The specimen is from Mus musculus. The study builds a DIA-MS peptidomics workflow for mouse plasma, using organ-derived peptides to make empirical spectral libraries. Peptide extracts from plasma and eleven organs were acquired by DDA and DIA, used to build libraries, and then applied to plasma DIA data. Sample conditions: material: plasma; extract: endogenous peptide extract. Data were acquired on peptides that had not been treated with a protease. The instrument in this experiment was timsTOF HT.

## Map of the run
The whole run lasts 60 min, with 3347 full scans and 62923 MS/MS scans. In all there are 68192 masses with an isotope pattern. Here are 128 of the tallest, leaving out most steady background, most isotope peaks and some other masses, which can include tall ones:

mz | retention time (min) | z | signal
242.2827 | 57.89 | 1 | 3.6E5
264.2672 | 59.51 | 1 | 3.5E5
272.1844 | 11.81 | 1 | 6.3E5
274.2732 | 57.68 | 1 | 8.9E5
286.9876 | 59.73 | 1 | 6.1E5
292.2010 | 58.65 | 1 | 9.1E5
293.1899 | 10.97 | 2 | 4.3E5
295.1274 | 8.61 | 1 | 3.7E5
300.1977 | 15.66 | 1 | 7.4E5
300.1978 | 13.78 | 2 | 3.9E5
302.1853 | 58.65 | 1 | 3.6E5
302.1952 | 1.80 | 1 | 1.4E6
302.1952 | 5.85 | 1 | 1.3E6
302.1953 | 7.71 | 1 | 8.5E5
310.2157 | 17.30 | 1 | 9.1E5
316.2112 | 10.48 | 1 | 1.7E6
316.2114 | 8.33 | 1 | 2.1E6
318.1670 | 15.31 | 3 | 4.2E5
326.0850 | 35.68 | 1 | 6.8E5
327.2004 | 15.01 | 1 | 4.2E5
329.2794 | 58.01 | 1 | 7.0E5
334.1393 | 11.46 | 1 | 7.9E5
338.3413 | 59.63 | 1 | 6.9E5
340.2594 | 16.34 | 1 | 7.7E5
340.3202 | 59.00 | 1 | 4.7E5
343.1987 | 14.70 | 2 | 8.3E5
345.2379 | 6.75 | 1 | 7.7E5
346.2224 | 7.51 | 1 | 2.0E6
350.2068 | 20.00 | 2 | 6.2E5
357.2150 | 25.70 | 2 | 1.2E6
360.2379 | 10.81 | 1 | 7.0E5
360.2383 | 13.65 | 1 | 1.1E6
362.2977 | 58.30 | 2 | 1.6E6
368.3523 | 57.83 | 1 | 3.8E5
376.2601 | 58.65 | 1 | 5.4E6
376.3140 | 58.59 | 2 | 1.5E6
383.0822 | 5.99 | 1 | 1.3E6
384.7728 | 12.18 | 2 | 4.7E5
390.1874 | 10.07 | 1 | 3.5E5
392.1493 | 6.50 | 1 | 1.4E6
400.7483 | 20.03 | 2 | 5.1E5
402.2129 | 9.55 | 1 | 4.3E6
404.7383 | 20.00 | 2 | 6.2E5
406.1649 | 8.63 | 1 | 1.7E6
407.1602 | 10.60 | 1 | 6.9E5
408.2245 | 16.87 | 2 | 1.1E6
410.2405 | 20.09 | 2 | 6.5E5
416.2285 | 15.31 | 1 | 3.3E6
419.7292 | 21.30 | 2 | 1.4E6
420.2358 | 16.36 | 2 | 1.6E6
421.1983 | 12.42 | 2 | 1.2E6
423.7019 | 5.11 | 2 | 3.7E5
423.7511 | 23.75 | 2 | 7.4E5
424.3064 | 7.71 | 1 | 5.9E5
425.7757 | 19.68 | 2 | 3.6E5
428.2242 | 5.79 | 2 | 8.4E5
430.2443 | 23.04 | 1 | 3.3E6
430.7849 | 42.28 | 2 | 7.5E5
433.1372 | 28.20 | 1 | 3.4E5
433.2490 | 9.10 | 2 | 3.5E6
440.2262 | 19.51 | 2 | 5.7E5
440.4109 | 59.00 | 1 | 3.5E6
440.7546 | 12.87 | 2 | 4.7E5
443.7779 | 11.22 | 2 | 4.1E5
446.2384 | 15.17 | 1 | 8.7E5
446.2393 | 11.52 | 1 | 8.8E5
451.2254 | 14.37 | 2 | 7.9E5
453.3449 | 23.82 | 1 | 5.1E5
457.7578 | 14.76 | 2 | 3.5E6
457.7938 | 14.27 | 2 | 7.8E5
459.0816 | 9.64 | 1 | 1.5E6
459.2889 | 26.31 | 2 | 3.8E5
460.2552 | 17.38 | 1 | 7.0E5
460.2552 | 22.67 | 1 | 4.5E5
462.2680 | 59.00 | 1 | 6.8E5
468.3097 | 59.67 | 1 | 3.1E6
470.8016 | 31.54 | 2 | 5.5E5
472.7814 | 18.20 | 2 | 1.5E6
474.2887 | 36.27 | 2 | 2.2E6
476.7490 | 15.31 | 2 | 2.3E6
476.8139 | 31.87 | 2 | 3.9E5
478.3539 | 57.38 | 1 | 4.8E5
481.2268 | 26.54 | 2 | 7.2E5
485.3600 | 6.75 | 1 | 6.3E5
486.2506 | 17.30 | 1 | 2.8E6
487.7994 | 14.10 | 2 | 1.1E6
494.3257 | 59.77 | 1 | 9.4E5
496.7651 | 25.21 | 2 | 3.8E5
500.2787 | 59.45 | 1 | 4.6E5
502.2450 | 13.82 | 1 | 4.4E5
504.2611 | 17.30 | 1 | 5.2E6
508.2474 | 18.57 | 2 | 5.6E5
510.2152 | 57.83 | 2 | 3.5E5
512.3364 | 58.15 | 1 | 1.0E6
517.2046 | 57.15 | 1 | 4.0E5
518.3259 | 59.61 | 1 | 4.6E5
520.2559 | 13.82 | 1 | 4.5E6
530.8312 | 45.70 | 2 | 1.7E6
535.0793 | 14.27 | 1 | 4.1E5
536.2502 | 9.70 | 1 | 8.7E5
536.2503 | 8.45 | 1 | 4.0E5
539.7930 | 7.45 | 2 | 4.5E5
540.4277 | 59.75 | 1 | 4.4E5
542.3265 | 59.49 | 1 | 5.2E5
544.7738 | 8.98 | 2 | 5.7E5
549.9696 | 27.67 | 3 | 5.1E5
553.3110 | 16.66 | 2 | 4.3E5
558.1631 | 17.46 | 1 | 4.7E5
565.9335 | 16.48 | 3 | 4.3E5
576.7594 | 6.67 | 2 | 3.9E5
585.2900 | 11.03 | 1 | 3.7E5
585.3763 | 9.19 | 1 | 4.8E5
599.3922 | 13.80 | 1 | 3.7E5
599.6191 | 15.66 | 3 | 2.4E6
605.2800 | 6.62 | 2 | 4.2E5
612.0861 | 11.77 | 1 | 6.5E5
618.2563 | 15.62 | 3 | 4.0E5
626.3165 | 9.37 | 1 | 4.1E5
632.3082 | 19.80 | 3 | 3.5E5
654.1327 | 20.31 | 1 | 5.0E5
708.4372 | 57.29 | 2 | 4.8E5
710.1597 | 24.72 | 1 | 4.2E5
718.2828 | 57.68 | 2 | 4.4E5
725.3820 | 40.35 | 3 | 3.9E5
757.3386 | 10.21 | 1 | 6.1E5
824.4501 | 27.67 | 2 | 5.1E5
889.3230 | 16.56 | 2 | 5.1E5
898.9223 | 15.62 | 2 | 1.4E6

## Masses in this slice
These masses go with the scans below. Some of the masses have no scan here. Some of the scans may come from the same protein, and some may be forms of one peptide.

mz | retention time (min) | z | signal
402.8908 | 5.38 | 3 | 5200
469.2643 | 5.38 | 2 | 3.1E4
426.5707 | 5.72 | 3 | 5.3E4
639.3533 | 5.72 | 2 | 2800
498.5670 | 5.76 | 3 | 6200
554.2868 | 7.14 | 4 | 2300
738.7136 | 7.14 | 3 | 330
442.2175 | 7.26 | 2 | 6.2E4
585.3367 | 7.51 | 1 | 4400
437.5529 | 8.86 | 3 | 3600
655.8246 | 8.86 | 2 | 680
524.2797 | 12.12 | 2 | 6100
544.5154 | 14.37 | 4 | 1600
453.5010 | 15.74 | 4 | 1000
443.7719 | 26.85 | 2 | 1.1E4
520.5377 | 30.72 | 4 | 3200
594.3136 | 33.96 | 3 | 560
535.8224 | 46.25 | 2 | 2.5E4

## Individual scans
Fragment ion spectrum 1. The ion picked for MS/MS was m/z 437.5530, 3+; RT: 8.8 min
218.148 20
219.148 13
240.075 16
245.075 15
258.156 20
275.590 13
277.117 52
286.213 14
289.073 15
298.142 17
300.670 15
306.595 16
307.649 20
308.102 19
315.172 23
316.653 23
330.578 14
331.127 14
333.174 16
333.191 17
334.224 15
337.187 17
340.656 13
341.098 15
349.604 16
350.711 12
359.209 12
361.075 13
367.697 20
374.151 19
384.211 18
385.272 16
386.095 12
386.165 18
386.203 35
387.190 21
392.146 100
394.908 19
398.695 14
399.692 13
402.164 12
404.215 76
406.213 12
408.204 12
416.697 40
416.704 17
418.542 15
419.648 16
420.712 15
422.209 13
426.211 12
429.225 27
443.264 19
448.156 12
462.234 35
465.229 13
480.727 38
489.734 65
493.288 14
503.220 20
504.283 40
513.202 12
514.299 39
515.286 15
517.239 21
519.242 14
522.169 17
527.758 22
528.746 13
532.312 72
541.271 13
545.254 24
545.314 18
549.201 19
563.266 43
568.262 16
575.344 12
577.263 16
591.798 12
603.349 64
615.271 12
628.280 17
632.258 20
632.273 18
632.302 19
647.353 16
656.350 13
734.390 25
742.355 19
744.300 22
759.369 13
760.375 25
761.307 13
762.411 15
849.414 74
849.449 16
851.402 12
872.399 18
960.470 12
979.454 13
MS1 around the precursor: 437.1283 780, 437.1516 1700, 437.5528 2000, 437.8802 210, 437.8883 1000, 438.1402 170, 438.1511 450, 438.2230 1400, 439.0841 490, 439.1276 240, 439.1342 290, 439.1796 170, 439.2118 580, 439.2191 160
Top candidate: GKFEDMAKADKA
Chance of being right: 0.99
From: High mobility group protein B1 (Hmgb1, P63158)
Marked peaks: 218.148 (y2) | 315.172 (y3-H2O) | 333.174 (y3) | 333.191 (b3) | 367.697 (y7(2+)) | 386.203 (y4-H2O) | 387.190 (y4-NH3) | 392.146 (internal FED) | 404.215 (y4) | 416.697 (y8-NH3(2+)) | 418.542 (y11(3+)) | 443.264 (internal KADK) | 462.234 (b4) | 480.727 (b9-H2O(2+)) | 489.734 (b9(2+)) | 514.299 (y5-H2O) | 515.286 (y5-NH3) | 532.312 (y5) | 563.266 (y10(2+)) | 577.263 (b5) | 603.349 (y6) | 734.390 (y7) | 849.414 (y8) | 960.470 (b9-H2O)

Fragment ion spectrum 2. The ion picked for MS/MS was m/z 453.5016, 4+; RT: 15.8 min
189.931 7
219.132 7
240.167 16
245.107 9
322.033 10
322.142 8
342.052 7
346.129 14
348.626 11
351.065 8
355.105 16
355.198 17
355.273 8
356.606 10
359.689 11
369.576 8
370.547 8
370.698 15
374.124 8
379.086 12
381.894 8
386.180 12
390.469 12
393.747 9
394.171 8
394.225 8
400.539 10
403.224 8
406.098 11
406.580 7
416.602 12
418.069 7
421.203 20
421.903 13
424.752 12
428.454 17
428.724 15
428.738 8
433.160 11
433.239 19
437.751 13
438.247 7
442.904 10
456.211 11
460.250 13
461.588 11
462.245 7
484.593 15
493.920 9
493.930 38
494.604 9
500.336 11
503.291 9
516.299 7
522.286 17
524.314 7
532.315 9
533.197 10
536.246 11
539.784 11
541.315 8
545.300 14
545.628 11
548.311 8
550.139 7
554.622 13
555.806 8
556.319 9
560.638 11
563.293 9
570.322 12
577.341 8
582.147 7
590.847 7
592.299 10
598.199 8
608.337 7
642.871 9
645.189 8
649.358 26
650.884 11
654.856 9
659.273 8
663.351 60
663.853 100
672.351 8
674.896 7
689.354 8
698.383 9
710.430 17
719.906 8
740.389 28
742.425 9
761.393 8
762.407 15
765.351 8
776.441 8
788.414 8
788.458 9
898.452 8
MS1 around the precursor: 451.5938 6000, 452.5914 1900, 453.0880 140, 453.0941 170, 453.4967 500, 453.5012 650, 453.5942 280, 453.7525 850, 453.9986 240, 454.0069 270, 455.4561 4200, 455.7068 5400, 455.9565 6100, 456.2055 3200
Top candidate: SEYRPKIKGEHPGLSI
Chance of being right: 0.90
From: High mobility group protein B1 (Hmgb1, P63158)
Marked peaks: 219.132 (y2) | 428.738 (b7-H2O(2+)) | 437.751 (b7(2+)) | 460.250 (y9-H2O(2+)) | 493.930 (b13(3+)) | 532.315 (y14(3+)) | 536.246 (b4) | 560.638 (b15(3+)) | 663.351 (b11(2+)) | 740.389 (b13(2+)) | 761.393 (b6) | 788.414 (b14-NH3(2+))

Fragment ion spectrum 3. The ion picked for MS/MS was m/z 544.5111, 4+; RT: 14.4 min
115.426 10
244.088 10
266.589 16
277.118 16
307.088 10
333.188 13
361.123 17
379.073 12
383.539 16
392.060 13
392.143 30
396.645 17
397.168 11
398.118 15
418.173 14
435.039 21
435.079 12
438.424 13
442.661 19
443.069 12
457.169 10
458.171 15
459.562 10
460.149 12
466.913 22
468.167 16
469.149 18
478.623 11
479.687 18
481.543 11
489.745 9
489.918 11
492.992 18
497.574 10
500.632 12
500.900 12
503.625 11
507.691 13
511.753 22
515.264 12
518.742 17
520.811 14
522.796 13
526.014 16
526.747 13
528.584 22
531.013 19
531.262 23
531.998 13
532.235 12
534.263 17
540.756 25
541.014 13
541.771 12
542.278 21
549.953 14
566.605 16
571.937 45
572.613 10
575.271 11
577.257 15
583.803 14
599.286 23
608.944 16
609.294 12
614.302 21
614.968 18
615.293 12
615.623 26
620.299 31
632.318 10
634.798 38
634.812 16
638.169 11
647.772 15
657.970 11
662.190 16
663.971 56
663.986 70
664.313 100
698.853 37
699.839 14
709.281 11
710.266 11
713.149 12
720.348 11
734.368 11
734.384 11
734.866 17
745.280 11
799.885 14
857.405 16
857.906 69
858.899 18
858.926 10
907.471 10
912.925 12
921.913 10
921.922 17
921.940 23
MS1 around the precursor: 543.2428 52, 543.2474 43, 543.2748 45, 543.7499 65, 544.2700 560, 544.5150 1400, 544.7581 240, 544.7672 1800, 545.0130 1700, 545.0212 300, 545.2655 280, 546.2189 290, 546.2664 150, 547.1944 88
Compared with scan 1, the neutral mass is about 864.38 Da heavier. Shared peaks include scan 1's b3, b5 and b9(2+). Shifted by that mass, divided by the ion's charge: that scan's y7(2+) to 799.885 (y13(2+) here).
Top candidate: GKFEDMAKADKARYEREM
Chance of being right: 0.99
From: High mobility group protein B1 (Hmgb1, P63158)
Marked peaks: 333.188 (b3) | 418.173 (y3-NH3) | 489.745 (b9(2+)) | 489.918 (y12(3+)) | 541.771 (y8(2+)) | 571.937 (y14(3+)) | 577.257 (b5) | 599.286 (y9(2+)) | 634.812 (y10(2+)) | 663.971 (y16(3+)) | 698.853 (y11(2+)) | 709.281 (y5-H2O) | 710.266 (y5-NH3) | 734.368 (y12(2+)) | 734.866 (y12(2+) M+1) | 799.885 (y13(2+)) | 857.405 (y14(2+)) | 912.925 (y15-H2O(2+)) | 921.922 (y15(2+))

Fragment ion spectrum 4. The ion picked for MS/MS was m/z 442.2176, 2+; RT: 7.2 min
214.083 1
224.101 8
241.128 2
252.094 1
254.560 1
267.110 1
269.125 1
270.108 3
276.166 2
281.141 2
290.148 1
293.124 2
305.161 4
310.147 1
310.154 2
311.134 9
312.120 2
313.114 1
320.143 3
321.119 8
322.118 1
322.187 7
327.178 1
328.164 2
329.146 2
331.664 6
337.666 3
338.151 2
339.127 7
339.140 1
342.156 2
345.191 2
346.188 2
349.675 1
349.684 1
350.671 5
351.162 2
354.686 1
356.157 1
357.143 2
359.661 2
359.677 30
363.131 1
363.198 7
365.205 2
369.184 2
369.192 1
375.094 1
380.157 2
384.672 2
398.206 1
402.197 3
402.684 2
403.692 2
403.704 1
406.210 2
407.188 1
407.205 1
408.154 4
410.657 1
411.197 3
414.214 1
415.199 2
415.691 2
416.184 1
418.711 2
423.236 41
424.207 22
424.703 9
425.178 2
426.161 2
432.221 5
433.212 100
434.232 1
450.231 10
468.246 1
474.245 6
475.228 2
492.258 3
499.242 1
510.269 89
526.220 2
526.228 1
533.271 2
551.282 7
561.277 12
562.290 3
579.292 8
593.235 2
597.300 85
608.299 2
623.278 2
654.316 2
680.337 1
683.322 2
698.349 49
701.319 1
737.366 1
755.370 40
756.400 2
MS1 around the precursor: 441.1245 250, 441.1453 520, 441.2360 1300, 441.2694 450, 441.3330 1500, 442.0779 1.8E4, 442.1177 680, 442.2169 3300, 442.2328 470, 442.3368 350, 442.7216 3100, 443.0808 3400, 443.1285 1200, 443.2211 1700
Top candidate: QGTSSTRF
Chance of being right: 0.98
From: Glycerol kinase (Gk, Q64516)
Marked peaks: 269.125 (b3-H2O) | 270.108 (b3-NH3) | 290.148 (y5-H2O(2+)) | 305.161 (y2-NH3) | 322.187 (y2) | 327.178 (internal STR-H2O) | 345.191 (internal STR) | 349.675 (y6(2+)) | 350.671 (b7-H2O(2+)) | 351.162 (b7-NH3(2+)) | 356.157 (b4-H2O) | 357.143 (b4-NH3) | 359.677 (b7(2+)) | 369.184 (y7-H2O(2+)) | 406.210 (y3-NH3) | 423.236 (y3) | 432.221 (internal SSTR) | 433.212 (precursor-H2O(2+)) | 492.258 (y4-H2O) | 510.269 (y4) | 579.292 (y5-H2O) | 597.300 (y5) | 680.337 (y6-H2O) | 698.349 (y6) | 701.319 (b7-NH3) | 737.366 (y7-H2O) | 755.370 (y7)

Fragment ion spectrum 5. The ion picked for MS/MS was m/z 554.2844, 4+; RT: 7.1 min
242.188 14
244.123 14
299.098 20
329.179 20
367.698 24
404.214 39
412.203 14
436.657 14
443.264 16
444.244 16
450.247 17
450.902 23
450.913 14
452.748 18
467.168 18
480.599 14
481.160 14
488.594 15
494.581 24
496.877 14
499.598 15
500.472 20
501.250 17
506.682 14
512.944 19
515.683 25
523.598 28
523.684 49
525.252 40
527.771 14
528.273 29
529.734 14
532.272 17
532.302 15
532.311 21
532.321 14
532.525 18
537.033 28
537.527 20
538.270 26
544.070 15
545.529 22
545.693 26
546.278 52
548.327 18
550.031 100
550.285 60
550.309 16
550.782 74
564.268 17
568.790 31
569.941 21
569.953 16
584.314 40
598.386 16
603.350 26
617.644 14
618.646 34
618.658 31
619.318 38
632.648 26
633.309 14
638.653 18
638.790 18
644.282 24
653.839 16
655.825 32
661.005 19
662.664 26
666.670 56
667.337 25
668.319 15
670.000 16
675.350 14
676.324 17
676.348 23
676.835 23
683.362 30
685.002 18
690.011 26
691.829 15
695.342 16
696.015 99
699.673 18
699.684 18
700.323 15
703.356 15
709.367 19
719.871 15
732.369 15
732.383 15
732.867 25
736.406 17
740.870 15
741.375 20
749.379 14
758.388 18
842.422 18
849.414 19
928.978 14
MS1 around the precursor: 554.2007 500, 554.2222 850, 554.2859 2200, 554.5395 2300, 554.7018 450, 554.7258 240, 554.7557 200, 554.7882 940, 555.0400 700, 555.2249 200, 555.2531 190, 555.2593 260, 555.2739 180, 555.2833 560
Relative to scan 1, this peptide measures about 903.47 Da heavier. Shared peaks include that scan's y4, y5, y6, y7(2+) and y8.
Top candidate: KTMSAKEKGKFEDMAKADKA
Chance of being right: 0.90
From: High mobility group protein B1 (Hmgb1, P63158)
Marked peaks: 367.698 (y7(2+)) | 404.214 (y4) | 443.264 (internal KEKG) | 444.244 (b8-NH3(2+)) | 452.748 (b8(2+)) | 501.250 (b5-H2O) | 532.311 (y5) | 550.031 (precursor-NH3(4+)) | 550.285 (precursor-NH3(4+) M+1) | 603.350 (y6) | 618.658 (y17(3+)) | 655.825 (y12(2+)) | 683.362 (b12(2+)) | 696.015 (y19(3+)) | 719.871 (y13(2+)) | 732.369 (b13-NH3(2+)) | 732.867 (b13-NH3(2+) M+1) | 740.870 (b13(2+)) | 741.375 (b13(2+) M+1) | 758.388 (b7-H2O) | 849.414 (y8)

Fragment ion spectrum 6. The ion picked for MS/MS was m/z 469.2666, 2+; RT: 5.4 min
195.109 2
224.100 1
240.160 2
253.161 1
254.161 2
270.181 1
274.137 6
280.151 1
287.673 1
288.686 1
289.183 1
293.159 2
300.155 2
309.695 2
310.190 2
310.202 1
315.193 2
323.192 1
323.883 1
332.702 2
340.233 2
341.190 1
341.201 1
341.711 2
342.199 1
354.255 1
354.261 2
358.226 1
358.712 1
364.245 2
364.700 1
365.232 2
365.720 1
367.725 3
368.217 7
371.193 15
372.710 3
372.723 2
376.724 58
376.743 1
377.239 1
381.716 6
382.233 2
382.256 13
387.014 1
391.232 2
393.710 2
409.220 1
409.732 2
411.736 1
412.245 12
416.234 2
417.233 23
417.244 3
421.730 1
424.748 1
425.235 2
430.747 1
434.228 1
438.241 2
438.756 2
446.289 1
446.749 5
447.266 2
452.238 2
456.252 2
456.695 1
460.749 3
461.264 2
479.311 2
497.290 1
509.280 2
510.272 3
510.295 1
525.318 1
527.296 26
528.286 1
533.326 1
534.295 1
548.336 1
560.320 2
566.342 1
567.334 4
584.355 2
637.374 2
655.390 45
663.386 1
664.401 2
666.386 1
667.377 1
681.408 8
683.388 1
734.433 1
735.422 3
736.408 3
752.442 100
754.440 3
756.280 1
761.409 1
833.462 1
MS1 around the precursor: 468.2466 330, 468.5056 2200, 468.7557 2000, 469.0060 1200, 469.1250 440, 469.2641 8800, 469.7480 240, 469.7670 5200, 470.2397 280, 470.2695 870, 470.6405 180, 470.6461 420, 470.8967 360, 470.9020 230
Top candidate: NAPKRPPSA
Chance of being right: 0.99
From: High mobility group protein B1 (Hmgb1, P63158) (or a close relative)
Marked peaks: 254.161 (internal RP) | 274.137 (y3) | 332.702 (b6(2+)) | 367.725 (y7-H2O(2+)) | 368.217 (y7-NH3(2+)) | 371.193 (y4) | 372.710 (b7-NH3(2+)) | 376.724 (y7(2+)) | 382.256 (internal PKR) | 412.245 (y8(2+)) | 416.234 (b8-NH3(2+)) | 424.748 (b8(2+)) | 460.749 (precursor-NH3(2+)) | 479.311 (internal PKRP) | 509.280 (y5-H2O) | 510.272 (y5-NH3) | 527.296 (y5) | 567.334 (b5) | 637.374 (y6-H2O) | 655.390 (y6) | 664.401 (b6) | 734.433 (y7-H2O) | 735.422 (y7-NH3) | 752.442 (y7)

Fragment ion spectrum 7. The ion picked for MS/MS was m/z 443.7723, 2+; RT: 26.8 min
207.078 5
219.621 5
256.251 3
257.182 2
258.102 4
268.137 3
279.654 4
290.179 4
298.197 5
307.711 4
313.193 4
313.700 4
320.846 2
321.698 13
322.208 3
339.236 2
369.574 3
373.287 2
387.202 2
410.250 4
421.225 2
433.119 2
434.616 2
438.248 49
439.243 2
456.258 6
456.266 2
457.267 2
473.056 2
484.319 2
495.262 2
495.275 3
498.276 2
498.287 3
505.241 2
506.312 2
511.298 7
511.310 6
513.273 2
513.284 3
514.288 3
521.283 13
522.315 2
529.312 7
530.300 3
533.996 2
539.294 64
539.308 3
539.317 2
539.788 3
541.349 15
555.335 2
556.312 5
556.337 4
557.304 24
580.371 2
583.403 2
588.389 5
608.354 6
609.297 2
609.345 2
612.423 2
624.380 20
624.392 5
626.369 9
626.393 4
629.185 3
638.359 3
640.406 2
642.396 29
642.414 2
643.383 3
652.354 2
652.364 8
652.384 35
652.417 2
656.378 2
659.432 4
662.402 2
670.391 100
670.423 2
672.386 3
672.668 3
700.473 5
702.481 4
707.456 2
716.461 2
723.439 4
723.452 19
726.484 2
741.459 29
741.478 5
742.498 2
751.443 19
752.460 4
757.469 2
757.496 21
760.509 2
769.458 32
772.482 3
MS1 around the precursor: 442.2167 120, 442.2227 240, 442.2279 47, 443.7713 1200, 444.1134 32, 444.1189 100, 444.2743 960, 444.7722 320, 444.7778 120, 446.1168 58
Top candidate: EGLRTLVV
Chance of being right: 0.99
From: Probable phospholipid-transporting ATPase IIB (Atp9b, P98195)
Marked peaks: 438.248 (b4-H2O) | 456.258 (b4) | 529.312 (a5) | 539.294 (b5-H2O) | 557.304 (b5) | 642.396 (a6) | 652.384 (b6-H2O) | 670.391 (b6) | 700.473 (y6) | 741.459 (a7) | 751.443 (b7-H2O) | 757.496 (y7) | 769.458 (b7)

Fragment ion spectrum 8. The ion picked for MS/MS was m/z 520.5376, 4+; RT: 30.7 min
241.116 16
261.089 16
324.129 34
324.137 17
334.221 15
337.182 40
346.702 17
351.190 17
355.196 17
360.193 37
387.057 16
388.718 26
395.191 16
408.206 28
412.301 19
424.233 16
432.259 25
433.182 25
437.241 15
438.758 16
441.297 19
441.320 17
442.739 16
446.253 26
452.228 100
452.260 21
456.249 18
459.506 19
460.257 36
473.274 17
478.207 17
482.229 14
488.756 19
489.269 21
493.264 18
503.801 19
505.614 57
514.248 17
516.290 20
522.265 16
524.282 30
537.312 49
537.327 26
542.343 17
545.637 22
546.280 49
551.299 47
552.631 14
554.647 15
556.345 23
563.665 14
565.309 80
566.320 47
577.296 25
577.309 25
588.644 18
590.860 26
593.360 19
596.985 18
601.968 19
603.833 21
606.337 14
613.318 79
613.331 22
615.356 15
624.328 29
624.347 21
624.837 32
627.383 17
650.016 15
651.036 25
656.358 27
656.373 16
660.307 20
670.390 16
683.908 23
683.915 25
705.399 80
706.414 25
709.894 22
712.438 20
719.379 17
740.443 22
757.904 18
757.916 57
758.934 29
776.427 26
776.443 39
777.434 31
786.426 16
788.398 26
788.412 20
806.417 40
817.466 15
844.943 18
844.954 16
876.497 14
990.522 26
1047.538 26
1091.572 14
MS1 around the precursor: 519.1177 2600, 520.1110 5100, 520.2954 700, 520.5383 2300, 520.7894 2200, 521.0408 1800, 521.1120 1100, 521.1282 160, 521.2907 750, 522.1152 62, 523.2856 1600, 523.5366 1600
Top candidate: IKGEHPGLSIGDVAKKLGEM
Chance of being right: 0.99
From: High mobility group protein B1 (Hmgb1, P63158)
Marked peaks: 261.089 (y2-H2O) | 324.129 (internal GEH) | 351.190 (b7-H2O(2+)) | 355.196 (internal PGLS) | 360.193 (b7(2+)) | 388.718 (y7(2+)) | 441.320 (internal AKKL) | 460.257 (b9(2+)) | 505.614 (y15(3+)) | 516.290 (precursor-NH3(4+)) | 524.282 (y10(2+)) | 537.312 (a5) | 551.299 (y16(3+)) | 565.309 (b5) | 577.296 (y5) | 613.318 (y18(3+)) | 624.328 (y12(2+)) | 705.399 (y6) | 719.379 (b7) | 757.916 (y15(2+)) | 776.427 (y7) | 990.522 (y9) | 1047.538 (y10)

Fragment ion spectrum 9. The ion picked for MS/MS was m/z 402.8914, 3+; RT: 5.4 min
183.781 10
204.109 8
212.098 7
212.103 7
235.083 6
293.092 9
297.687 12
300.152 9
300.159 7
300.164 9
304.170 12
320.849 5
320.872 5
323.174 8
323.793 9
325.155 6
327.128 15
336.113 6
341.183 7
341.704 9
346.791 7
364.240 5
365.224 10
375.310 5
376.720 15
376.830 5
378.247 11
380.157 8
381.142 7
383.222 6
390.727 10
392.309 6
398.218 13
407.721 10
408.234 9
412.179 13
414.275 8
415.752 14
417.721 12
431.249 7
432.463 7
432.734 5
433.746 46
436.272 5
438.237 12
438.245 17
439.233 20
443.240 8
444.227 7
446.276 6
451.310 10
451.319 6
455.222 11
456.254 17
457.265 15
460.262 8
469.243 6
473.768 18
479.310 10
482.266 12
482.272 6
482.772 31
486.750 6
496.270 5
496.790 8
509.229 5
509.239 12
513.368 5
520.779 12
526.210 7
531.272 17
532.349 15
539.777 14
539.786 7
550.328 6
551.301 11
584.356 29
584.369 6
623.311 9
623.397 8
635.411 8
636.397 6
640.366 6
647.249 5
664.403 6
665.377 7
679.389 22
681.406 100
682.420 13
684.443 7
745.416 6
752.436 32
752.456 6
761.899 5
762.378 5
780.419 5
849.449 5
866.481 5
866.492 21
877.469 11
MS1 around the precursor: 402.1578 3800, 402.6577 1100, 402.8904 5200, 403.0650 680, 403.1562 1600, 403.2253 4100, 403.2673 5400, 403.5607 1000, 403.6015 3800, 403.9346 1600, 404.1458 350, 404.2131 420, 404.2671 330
Top candidate: KDPNAPKRPPS
Chance of being right: 0.99
From: High mobility group protein B1 (Hmgb1, P63158) (or a close relative)
Marked peaks: 300.159 (y3) | 323.174 (b3-H2O) | 327.128 (internal DPN) | 341.183 (b3) | 376.720 (y7(2+)) | 433.746 (y8(2+)) | 438.245 (y4-H2O) | 439.233 (y4-NH3) | 455.222 (b4) | 456.254 (y4) | 473.768 (y9-NH3(2+)) | 479.310 (internal PKRP) | 482.272 (y9(2+)) | 509.239 (b5-NH3) | 531.272 (y10-NH3(2+)) | 539.786 (y10(2+)) | 584.356 (y5) | 623.311 (b6) | 681.406 (y6) | 752.436 (y7) | 849.449 (y8-NH3) | 866.481 (y8)

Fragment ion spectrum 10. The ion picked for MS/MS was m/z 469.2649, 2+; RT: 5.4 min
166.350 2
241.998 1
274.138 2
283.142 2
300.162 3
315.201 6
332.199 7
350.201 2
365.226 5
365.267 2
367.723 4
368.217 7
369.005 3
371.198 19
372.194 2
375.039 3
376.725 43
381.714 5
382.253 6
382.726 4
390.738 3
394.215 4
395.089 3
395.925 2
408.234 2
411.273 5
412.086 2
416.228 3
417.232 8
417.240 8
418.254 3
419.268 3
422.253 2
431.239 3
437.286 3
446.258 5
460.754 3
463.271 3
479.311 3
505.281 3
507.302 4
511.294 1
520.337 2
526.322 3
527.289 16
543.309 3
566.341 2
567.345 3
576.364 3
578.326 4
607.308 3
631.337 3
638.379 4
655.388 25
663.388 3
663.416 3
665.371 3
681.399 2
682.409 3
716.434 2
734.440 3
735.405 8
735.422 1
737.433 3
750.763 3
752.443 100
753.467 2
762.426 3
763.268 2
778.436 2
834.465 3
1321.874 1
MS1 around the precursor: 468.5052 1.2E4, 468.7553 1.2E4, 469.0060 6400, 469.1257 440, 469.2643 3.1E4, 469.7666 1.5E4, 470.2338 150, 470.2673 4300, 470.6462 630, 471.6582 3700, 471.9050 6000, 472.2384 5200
Same precursor as scan 6 and at about the same time. The peaks in common include scan 6's b5, y3, y4, y5, y6, y7 and y7(2+).
Top candidate: NAPKRPPSA
Chance of being right: 0.99
From: High mobility group protein B1 (Hmgb1, P63158) (or a close relative)
Marked peaks: 274.138 (y3) | 283.142 (b3) | 367.723 (y7-H2O(2+)) | 368.217 (y7-NH3(2+)) | 371.198 (y4) | 376.725 (y7(2+)) | 394.215 (b4-NH3) | 416.228 (b8-NH3(2+)) | 460.754 (precursor-NH3(2+)) | 479.311 (internal PKRP) | 527.289 (y5) | 567.345 (b5) | 576.364 (internal PKRPP) | 655.388 (y6) | 734.440 (y7-H2O) | 735.422 (y7-NH3) | 752.443 (y7)

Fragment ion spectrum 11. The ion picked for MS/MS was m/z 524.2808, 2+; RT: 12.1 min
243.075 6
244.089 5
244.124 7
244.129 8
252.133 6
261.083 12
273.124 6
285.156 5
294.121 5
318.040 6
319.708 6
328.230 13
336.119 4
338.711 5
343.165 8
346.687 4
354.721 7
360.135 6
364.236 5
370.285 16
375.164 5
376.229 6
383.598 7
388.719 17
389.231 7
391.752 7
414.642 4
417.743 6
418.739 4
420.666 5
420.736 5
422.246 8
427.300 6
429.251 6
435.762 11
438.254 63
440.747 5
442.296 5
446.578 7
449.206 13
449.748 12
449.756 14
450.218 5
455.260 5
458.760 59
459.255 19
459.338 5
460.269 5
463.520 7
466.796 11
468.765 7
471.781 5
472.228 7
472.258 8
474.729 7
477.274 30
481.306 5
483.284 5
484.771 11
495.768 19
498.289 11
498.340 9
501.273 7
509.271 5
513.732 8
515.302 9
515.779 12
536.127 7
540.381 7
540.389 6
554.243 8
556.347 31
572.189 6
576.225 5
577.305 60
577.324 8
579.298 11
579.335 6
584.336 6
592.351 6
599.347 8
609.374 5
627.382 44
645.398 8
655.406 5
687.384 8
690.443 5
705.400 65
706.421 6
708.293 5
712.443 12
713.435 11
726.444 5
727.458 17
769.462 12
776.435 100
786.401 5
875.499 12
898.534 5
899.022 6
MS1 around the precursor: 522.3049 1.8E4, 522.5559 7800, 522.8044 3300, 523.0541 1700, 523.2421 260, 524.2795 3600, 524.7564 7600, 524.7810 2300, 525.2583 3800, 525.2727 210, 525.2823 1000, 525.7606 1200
Compared with scan 8, the neutral mass is about 1031.57 Da lighter. The peaks in common include that scan's y5, y6, y7 and y7(2+).
Top candidate: GDVAKKLGEM
Chance of being right: 0.99
From: High mobility group protein B1 (Hmgb1, P63158) (or a close relative)
Marked peaks: 244.129 (a3) | 336.119 (y3) | 343.165 (b4) | 370.285 (internal KKL) | 376.229 (b8-H2O(2+)) | 388.719 (y7(2+)) | 427.300 (internal VAKK) | 429.251 (y8-H2O(2+)) | 438.254 (y8(2+)) | 440.747 (b9-H2O(2+)) | 449.206 (y4) | 449.756 (b9(2+)) | 495.768 (y9(2+)) | 577.305 (y5) | 599.347 (b6) | 687.384 (y6-H2O) | 705.400 (y6) | 712.443 (b7) | 769.462 (b8) | 776.435 (y7) | 875.499 (y8)

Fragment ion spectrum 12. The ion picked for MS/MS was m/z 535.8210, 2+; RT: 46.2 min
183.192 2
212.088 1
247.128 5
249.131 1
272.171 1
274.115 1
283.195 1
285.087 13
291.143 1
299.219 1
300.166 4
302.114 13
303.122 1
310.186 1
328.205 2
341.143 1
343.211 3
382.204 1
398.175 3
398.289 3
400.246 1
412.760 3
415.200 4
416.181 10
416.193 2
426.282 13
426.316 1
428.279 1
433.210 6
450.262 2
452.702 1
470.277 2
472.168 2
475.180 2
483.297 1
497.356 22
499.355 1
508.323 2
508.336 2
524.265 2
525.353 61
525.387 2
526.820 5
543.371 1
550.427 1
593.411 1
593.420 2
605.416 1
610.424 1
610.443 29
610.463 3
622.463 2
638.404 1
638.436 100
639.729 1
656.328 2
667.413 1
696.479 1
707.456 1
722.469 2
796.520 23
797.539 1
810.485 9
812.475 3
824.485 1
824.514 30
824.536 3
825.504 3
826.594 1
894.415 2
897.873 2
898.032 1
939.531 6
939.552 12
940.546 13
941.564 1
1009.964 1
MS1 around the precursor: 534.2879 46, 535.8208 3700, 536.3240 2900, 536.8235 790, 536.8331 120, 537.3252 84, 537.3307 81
Top candidate: RGLVVIWDL
Chance of being right: 0.99
From: LLGL scribble cell polarity complex component 2 (Llgl2, Q3TJ91)
Marked peaks: 247.128 (y2) | 299.219 (a3) | 302.114 (internal WD) | 310.186 (b3-NH3) | 398.289 (a4) | 412.760 (b7(2+)) | 415.200 (y3-H2O) | 426.282 (b4) | 433.210 (y3) | 470.277 (b8(2+)) | 497.356 (a5) | 508.323 (b5-NH3) | 525.353 (b5) | 526.820 (precursor-H2O(2+)) | 610.443 (a6) | 638.436 (b6) | 796.520 (a7) | 824.514 (b7) | 939.531 (b8)

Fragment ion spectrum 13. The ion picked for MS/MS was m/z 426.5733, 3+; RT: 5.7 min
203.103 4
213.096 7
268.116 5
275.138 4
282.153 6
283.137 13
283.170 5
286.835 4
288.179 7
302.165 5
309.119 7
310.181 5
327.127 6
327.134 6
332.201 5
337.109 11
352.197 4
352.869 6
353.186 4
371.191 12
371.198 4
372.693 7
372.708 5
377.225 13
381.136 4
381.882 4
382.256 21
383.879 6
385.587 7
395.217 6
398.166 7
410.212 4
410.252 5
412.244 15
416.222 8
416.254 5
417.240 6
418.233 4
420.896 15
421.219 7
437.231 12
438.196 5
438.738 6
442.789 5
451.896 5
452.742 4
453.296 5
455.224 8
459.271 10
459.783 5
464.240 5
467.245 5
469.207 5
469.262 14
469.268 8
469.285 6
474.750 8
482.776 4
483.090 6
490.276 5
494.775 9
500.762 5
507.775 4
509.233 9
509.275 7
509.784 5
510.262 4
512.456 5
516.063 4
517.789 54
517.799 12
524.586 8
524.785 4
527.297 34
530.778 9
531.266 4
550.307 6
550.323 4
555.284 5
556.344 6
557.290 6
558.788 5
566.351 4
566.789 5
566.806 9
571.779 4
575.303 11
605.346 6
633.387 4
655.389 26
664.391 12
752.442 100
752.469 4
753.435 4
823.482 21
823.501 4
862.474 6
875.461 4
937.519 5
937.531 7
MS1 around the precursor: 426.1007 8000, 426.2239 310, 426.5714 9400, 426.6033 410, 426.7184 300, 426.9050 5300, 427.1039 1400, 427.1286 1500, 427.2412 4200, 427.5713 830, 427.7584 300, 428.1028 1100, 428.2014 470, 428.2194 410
Relative to scan 9, the neutral mass is about 71.05 Da heavier. The peaks in common include that scan's b4. Shifted by that mass, divided by the ion's charge: that scan's y4 to 527.297 (y5 here), y5 to 655.389 (y6 here), y6 to 752.442 (y7 here), y7 to 823.482 (y8 here), y7(2+) to 412.244 (y8(2+) here).
Top candidate: KDPNAPKRPPSA
Chance of being right: 0.99
From: High mobility group protein B1 (Hmgb1, P63158) (or a close relative)
Marked peaks: 327.127 (internal DPN) | 353.186 (y4-H2O) | 371.191 (y4) | 382.256 (internal PKR) | 398.166 (internal DPNA) | 412.244 (y8(2+)) | 420.896 (precursor-NH3(3+)) | 438.196 (b4-NH3) | 453.296 (internal APKR) | 455.224 (b4) | 469.262 (y9(2+)) | 509.233 (b5-NH3) | 509.275 (y5-H2O) | 510.262 (y5-NH3) | 517.789 (y10(2+)) | 527.297 (y5) | 566.789 (y11-NH3(2+)) | 575.303 (y11(2+)) | 655.389 (y6) | 664.391 (internal PNAPKR) | 752.442 (y7) | 823.482 (y8) | 937.519 (y9)

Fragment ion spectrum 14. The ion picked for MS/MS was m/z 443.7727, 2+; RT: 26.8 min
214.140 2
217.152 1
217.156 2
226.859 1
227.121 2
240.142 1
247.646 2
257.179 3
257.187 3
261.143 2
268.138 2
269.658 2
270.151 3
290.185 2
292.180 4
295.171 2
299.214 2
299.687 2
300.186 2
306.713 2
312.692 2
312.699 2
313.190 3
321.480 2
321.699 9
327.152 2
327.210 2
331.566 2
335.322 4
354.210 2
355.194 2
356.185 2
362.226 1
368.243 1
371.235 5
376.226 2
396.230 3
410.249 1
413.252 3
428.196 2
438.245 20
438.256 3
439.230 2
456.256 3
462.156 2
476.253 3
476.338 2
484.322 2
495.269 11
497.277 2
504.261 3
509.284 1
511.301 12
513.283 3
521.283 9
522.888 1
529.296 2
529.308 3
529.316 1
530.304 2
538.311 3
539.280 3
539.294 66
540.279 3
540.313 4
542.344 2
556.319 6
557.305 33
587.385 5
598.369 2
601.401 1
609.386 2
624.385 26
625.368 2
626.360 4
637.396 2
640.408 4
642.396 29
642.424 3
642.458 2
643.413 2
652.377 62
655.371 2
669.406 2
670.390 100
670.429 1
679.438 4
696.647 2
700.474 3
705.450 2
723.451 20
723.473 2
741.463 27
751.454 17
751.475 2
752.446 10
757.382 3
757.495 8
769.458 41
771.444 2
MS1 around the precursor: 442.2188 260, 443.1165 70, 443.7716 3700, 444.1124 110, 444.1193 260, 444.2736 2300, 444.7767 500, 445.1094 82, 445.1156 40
The same precursor as scan 7 and at about the same time. Shared peaks include scan 7's b4, b5, b6, b7, y6 and y7.
Top candidate: EGLRTLVV
Chance of being right: 0.99
From: Probable phospholipid-transporting ATPase IIB (Atp9b, P98195)
Marked peaks: 217.156 (y2) | 270.151 (b5-H2O(2+)) | 376.226 (b7-H2O(2+)) | 438.245 (b4-H2O) | 439.230 (b4-NH3) | 456.256 (b4) | 484.322 (internal LRTL) | 529.308 (a5) | 539.294 (b5-H2O) | 540.279 (b5-NH3) | 557.305 (b5) | 587.385 (y5) | 642.396 (a6) | 652.377 (b6-H2O) | 670.390 (b6) | 700.474 (y6) | 741.463 (a7) | 751.454 (b7-H2O) | 757.495 (y7) | 769.458 (b7)

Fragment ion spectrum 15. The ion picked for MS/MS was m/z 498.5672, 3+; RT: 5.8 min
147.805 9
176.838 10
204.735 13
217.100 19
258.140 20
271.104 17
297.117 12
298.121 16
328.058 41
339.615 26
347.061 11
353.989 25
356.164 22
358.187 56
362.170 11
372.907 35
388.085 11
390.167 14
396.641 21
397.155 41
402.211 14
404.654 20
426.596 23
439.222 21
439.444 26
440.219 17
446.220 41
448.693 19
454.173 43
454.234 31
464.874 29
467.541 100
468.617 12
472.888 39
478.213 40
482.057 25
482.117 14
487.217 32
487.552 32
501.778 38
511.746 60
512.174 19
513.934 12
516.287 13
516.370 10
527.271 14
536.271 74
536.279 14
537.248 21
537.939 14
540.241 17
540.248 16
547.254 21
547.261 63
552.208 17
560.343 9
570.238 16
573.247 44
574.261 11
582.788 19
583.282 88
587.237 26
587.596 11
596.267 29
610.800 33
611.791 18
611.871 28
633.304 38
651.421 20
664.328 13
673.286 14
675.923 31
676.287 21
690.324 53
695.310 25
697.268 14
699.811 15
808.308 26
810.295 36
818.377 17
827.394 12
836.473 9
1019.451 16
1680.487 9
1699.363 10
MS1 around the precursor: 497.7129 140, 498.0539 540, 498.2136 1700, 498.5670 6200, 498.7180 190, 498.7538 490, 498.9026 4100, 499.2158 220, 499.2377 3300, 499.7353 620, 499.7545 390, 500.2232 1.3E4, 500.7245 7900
Top candidate: NNTAADDKQPYEK
Chance of being right: 0.99
From: High mobility group protein B1 (Hmgb1, P63158)
Marked peaks: 258.140 (y2-H2O) | 390.167 (internal PYE) | 439.222 (y3) | 454.234 (y7(2+)) | 487.217 (internal DDKQ) | 511.746 (y8(2+)) | 536.271 (y4) | 547.261 (y9(2+)) | 574.261 (y10-NH3(2+)) | 582.788 (y10(2+)) | 587.237 (b6) | 633.304 (y11(2+)) | 664.328 (y5) | 690.324 (y12(2+))

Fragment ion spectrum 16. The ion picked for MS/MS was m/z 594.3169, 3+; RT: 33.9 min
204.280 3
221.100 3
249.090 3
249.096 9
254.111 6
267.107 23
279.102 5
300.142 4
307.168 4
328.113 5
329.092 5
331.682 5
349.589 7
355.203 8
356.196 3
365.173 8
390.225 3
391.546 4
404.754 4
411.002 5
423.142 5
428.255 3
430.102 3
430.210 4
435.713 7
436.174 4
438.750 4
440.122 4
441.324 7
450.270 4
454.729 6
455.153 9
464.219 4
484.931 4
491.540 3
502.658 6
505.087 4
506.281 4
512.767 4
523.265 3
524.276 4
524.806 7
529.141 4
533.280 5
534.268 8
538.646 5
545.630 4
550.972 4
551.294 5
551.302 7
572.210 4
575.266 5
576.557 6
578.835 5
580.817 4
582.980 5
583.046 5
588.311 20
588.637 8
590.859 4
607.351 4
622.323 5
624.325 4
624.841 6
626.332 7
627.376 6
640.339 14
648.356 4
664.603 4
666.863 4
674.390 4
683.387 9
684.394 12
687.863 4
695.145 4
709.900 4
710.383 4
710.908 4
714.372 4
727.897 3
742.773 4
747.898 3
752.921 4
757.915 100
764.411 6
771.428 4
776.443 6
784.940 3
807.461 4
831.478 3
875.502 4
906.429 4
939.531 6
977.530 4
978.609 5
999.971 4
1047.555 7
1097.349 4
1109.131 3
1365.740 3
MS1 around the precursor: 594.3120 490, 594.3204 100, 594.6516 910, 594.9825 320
Compared with scan 8, the neutral mass is about 298.19 Da lighter. Shared peaks include that scan's y7, y10, y10(2+), y12(2+), y15(2+) and y16(3+). Shifted by that mass: scan 8's y5 to 279.102 (y2 here).
Top candidate: EHPGLSIGDVAKKLGEM
Chance of being right: 0.99
From: High mobility group protein B1 (Hmgb1, P63158)
Marked peaks: 249.096 (b2-H2O) | 267.107 (b2) | 279.102 (y2) | 524.276 (y10(2+)) | 534.268 (b5) | 551.302 (y16(3+)) | 580.817 (y11(2+)) | 588.311 (precursor-H2O(3+)) | 588.637 (precursor-NH3(3+)) | 624.325 (y12(2+)) | 666.863 (b13(2+)) | 757.915 (y15(2+)) | 776.443 (y7) | 875.502 (y8) | 906.429 (b9) | 1047.555 (y10)

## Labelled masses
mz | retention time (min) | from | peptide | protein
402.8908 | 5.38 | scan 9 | KDPNAPKRPPS | Hmgb1 (or a close relative)
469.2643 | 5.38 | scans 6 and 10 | NAPKRPPSA | Hmgb1 (or a close relative)
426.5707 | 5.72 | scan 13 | KDPNAPKRPPSA | Hmgb1 (or a close relative)
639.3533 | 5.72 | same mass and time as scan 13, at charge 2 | KDPNAPKRPPSA | Hmgb1 (or a close relative)
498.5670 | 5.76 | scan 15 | NNTAADDKQPYEK | Hmgb1
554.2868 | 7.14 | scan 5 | KTMSAKEKGKFEDMAKADKA | Hmgb1
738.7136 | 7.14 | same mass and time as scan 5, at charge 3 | KTMSAKEKGKFEDMAKADKA | Hmgb1
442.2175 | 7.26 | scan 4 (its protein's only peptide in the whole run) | QGTSSTRF | Gk (rests on one peptide)
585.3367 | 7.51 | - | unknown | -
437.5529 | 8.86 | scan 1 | GKFEDMAKADKA | Hmgb1
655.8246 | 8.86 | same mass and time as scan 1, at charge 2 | GKFEDMAKADKA | Hmgb1
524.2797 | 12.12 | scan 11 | GDVAKKLGEM | Hmgb1 (or a close relative)
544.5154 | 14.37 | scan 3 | GKFEDMAKADKARYEREM | Hmgb1
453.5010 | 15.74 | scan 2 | SEYRPKIKGEHPGLSI | Hmgb1
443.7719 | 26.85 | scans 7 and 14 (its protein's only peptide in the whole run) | EGLRTLVV | Atp9b (rests on one peptide)
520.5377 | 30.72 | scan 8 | IKGEHPGLSIGDVAKKLGEM | Hmgb1
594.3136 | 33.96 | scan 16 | EHPGLSIGDVAKKLGEM | Hmgb1
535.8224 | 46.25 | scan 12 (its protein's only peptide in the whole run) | RGLVVIWDL | Llgl2 (rests on one peptide)

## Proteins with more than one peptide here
- Scans 1, 2, 3, 5, 6, 8, 9, 10, 11, 13, 15 and 16: 11 peptides of High mobility group protein B1 (Hmgb1, P63158). These scans cover residues 50-75, 90-101, 107-132 and 134-146 of its 215 residues. 4 of the peptides could also come from a close relative.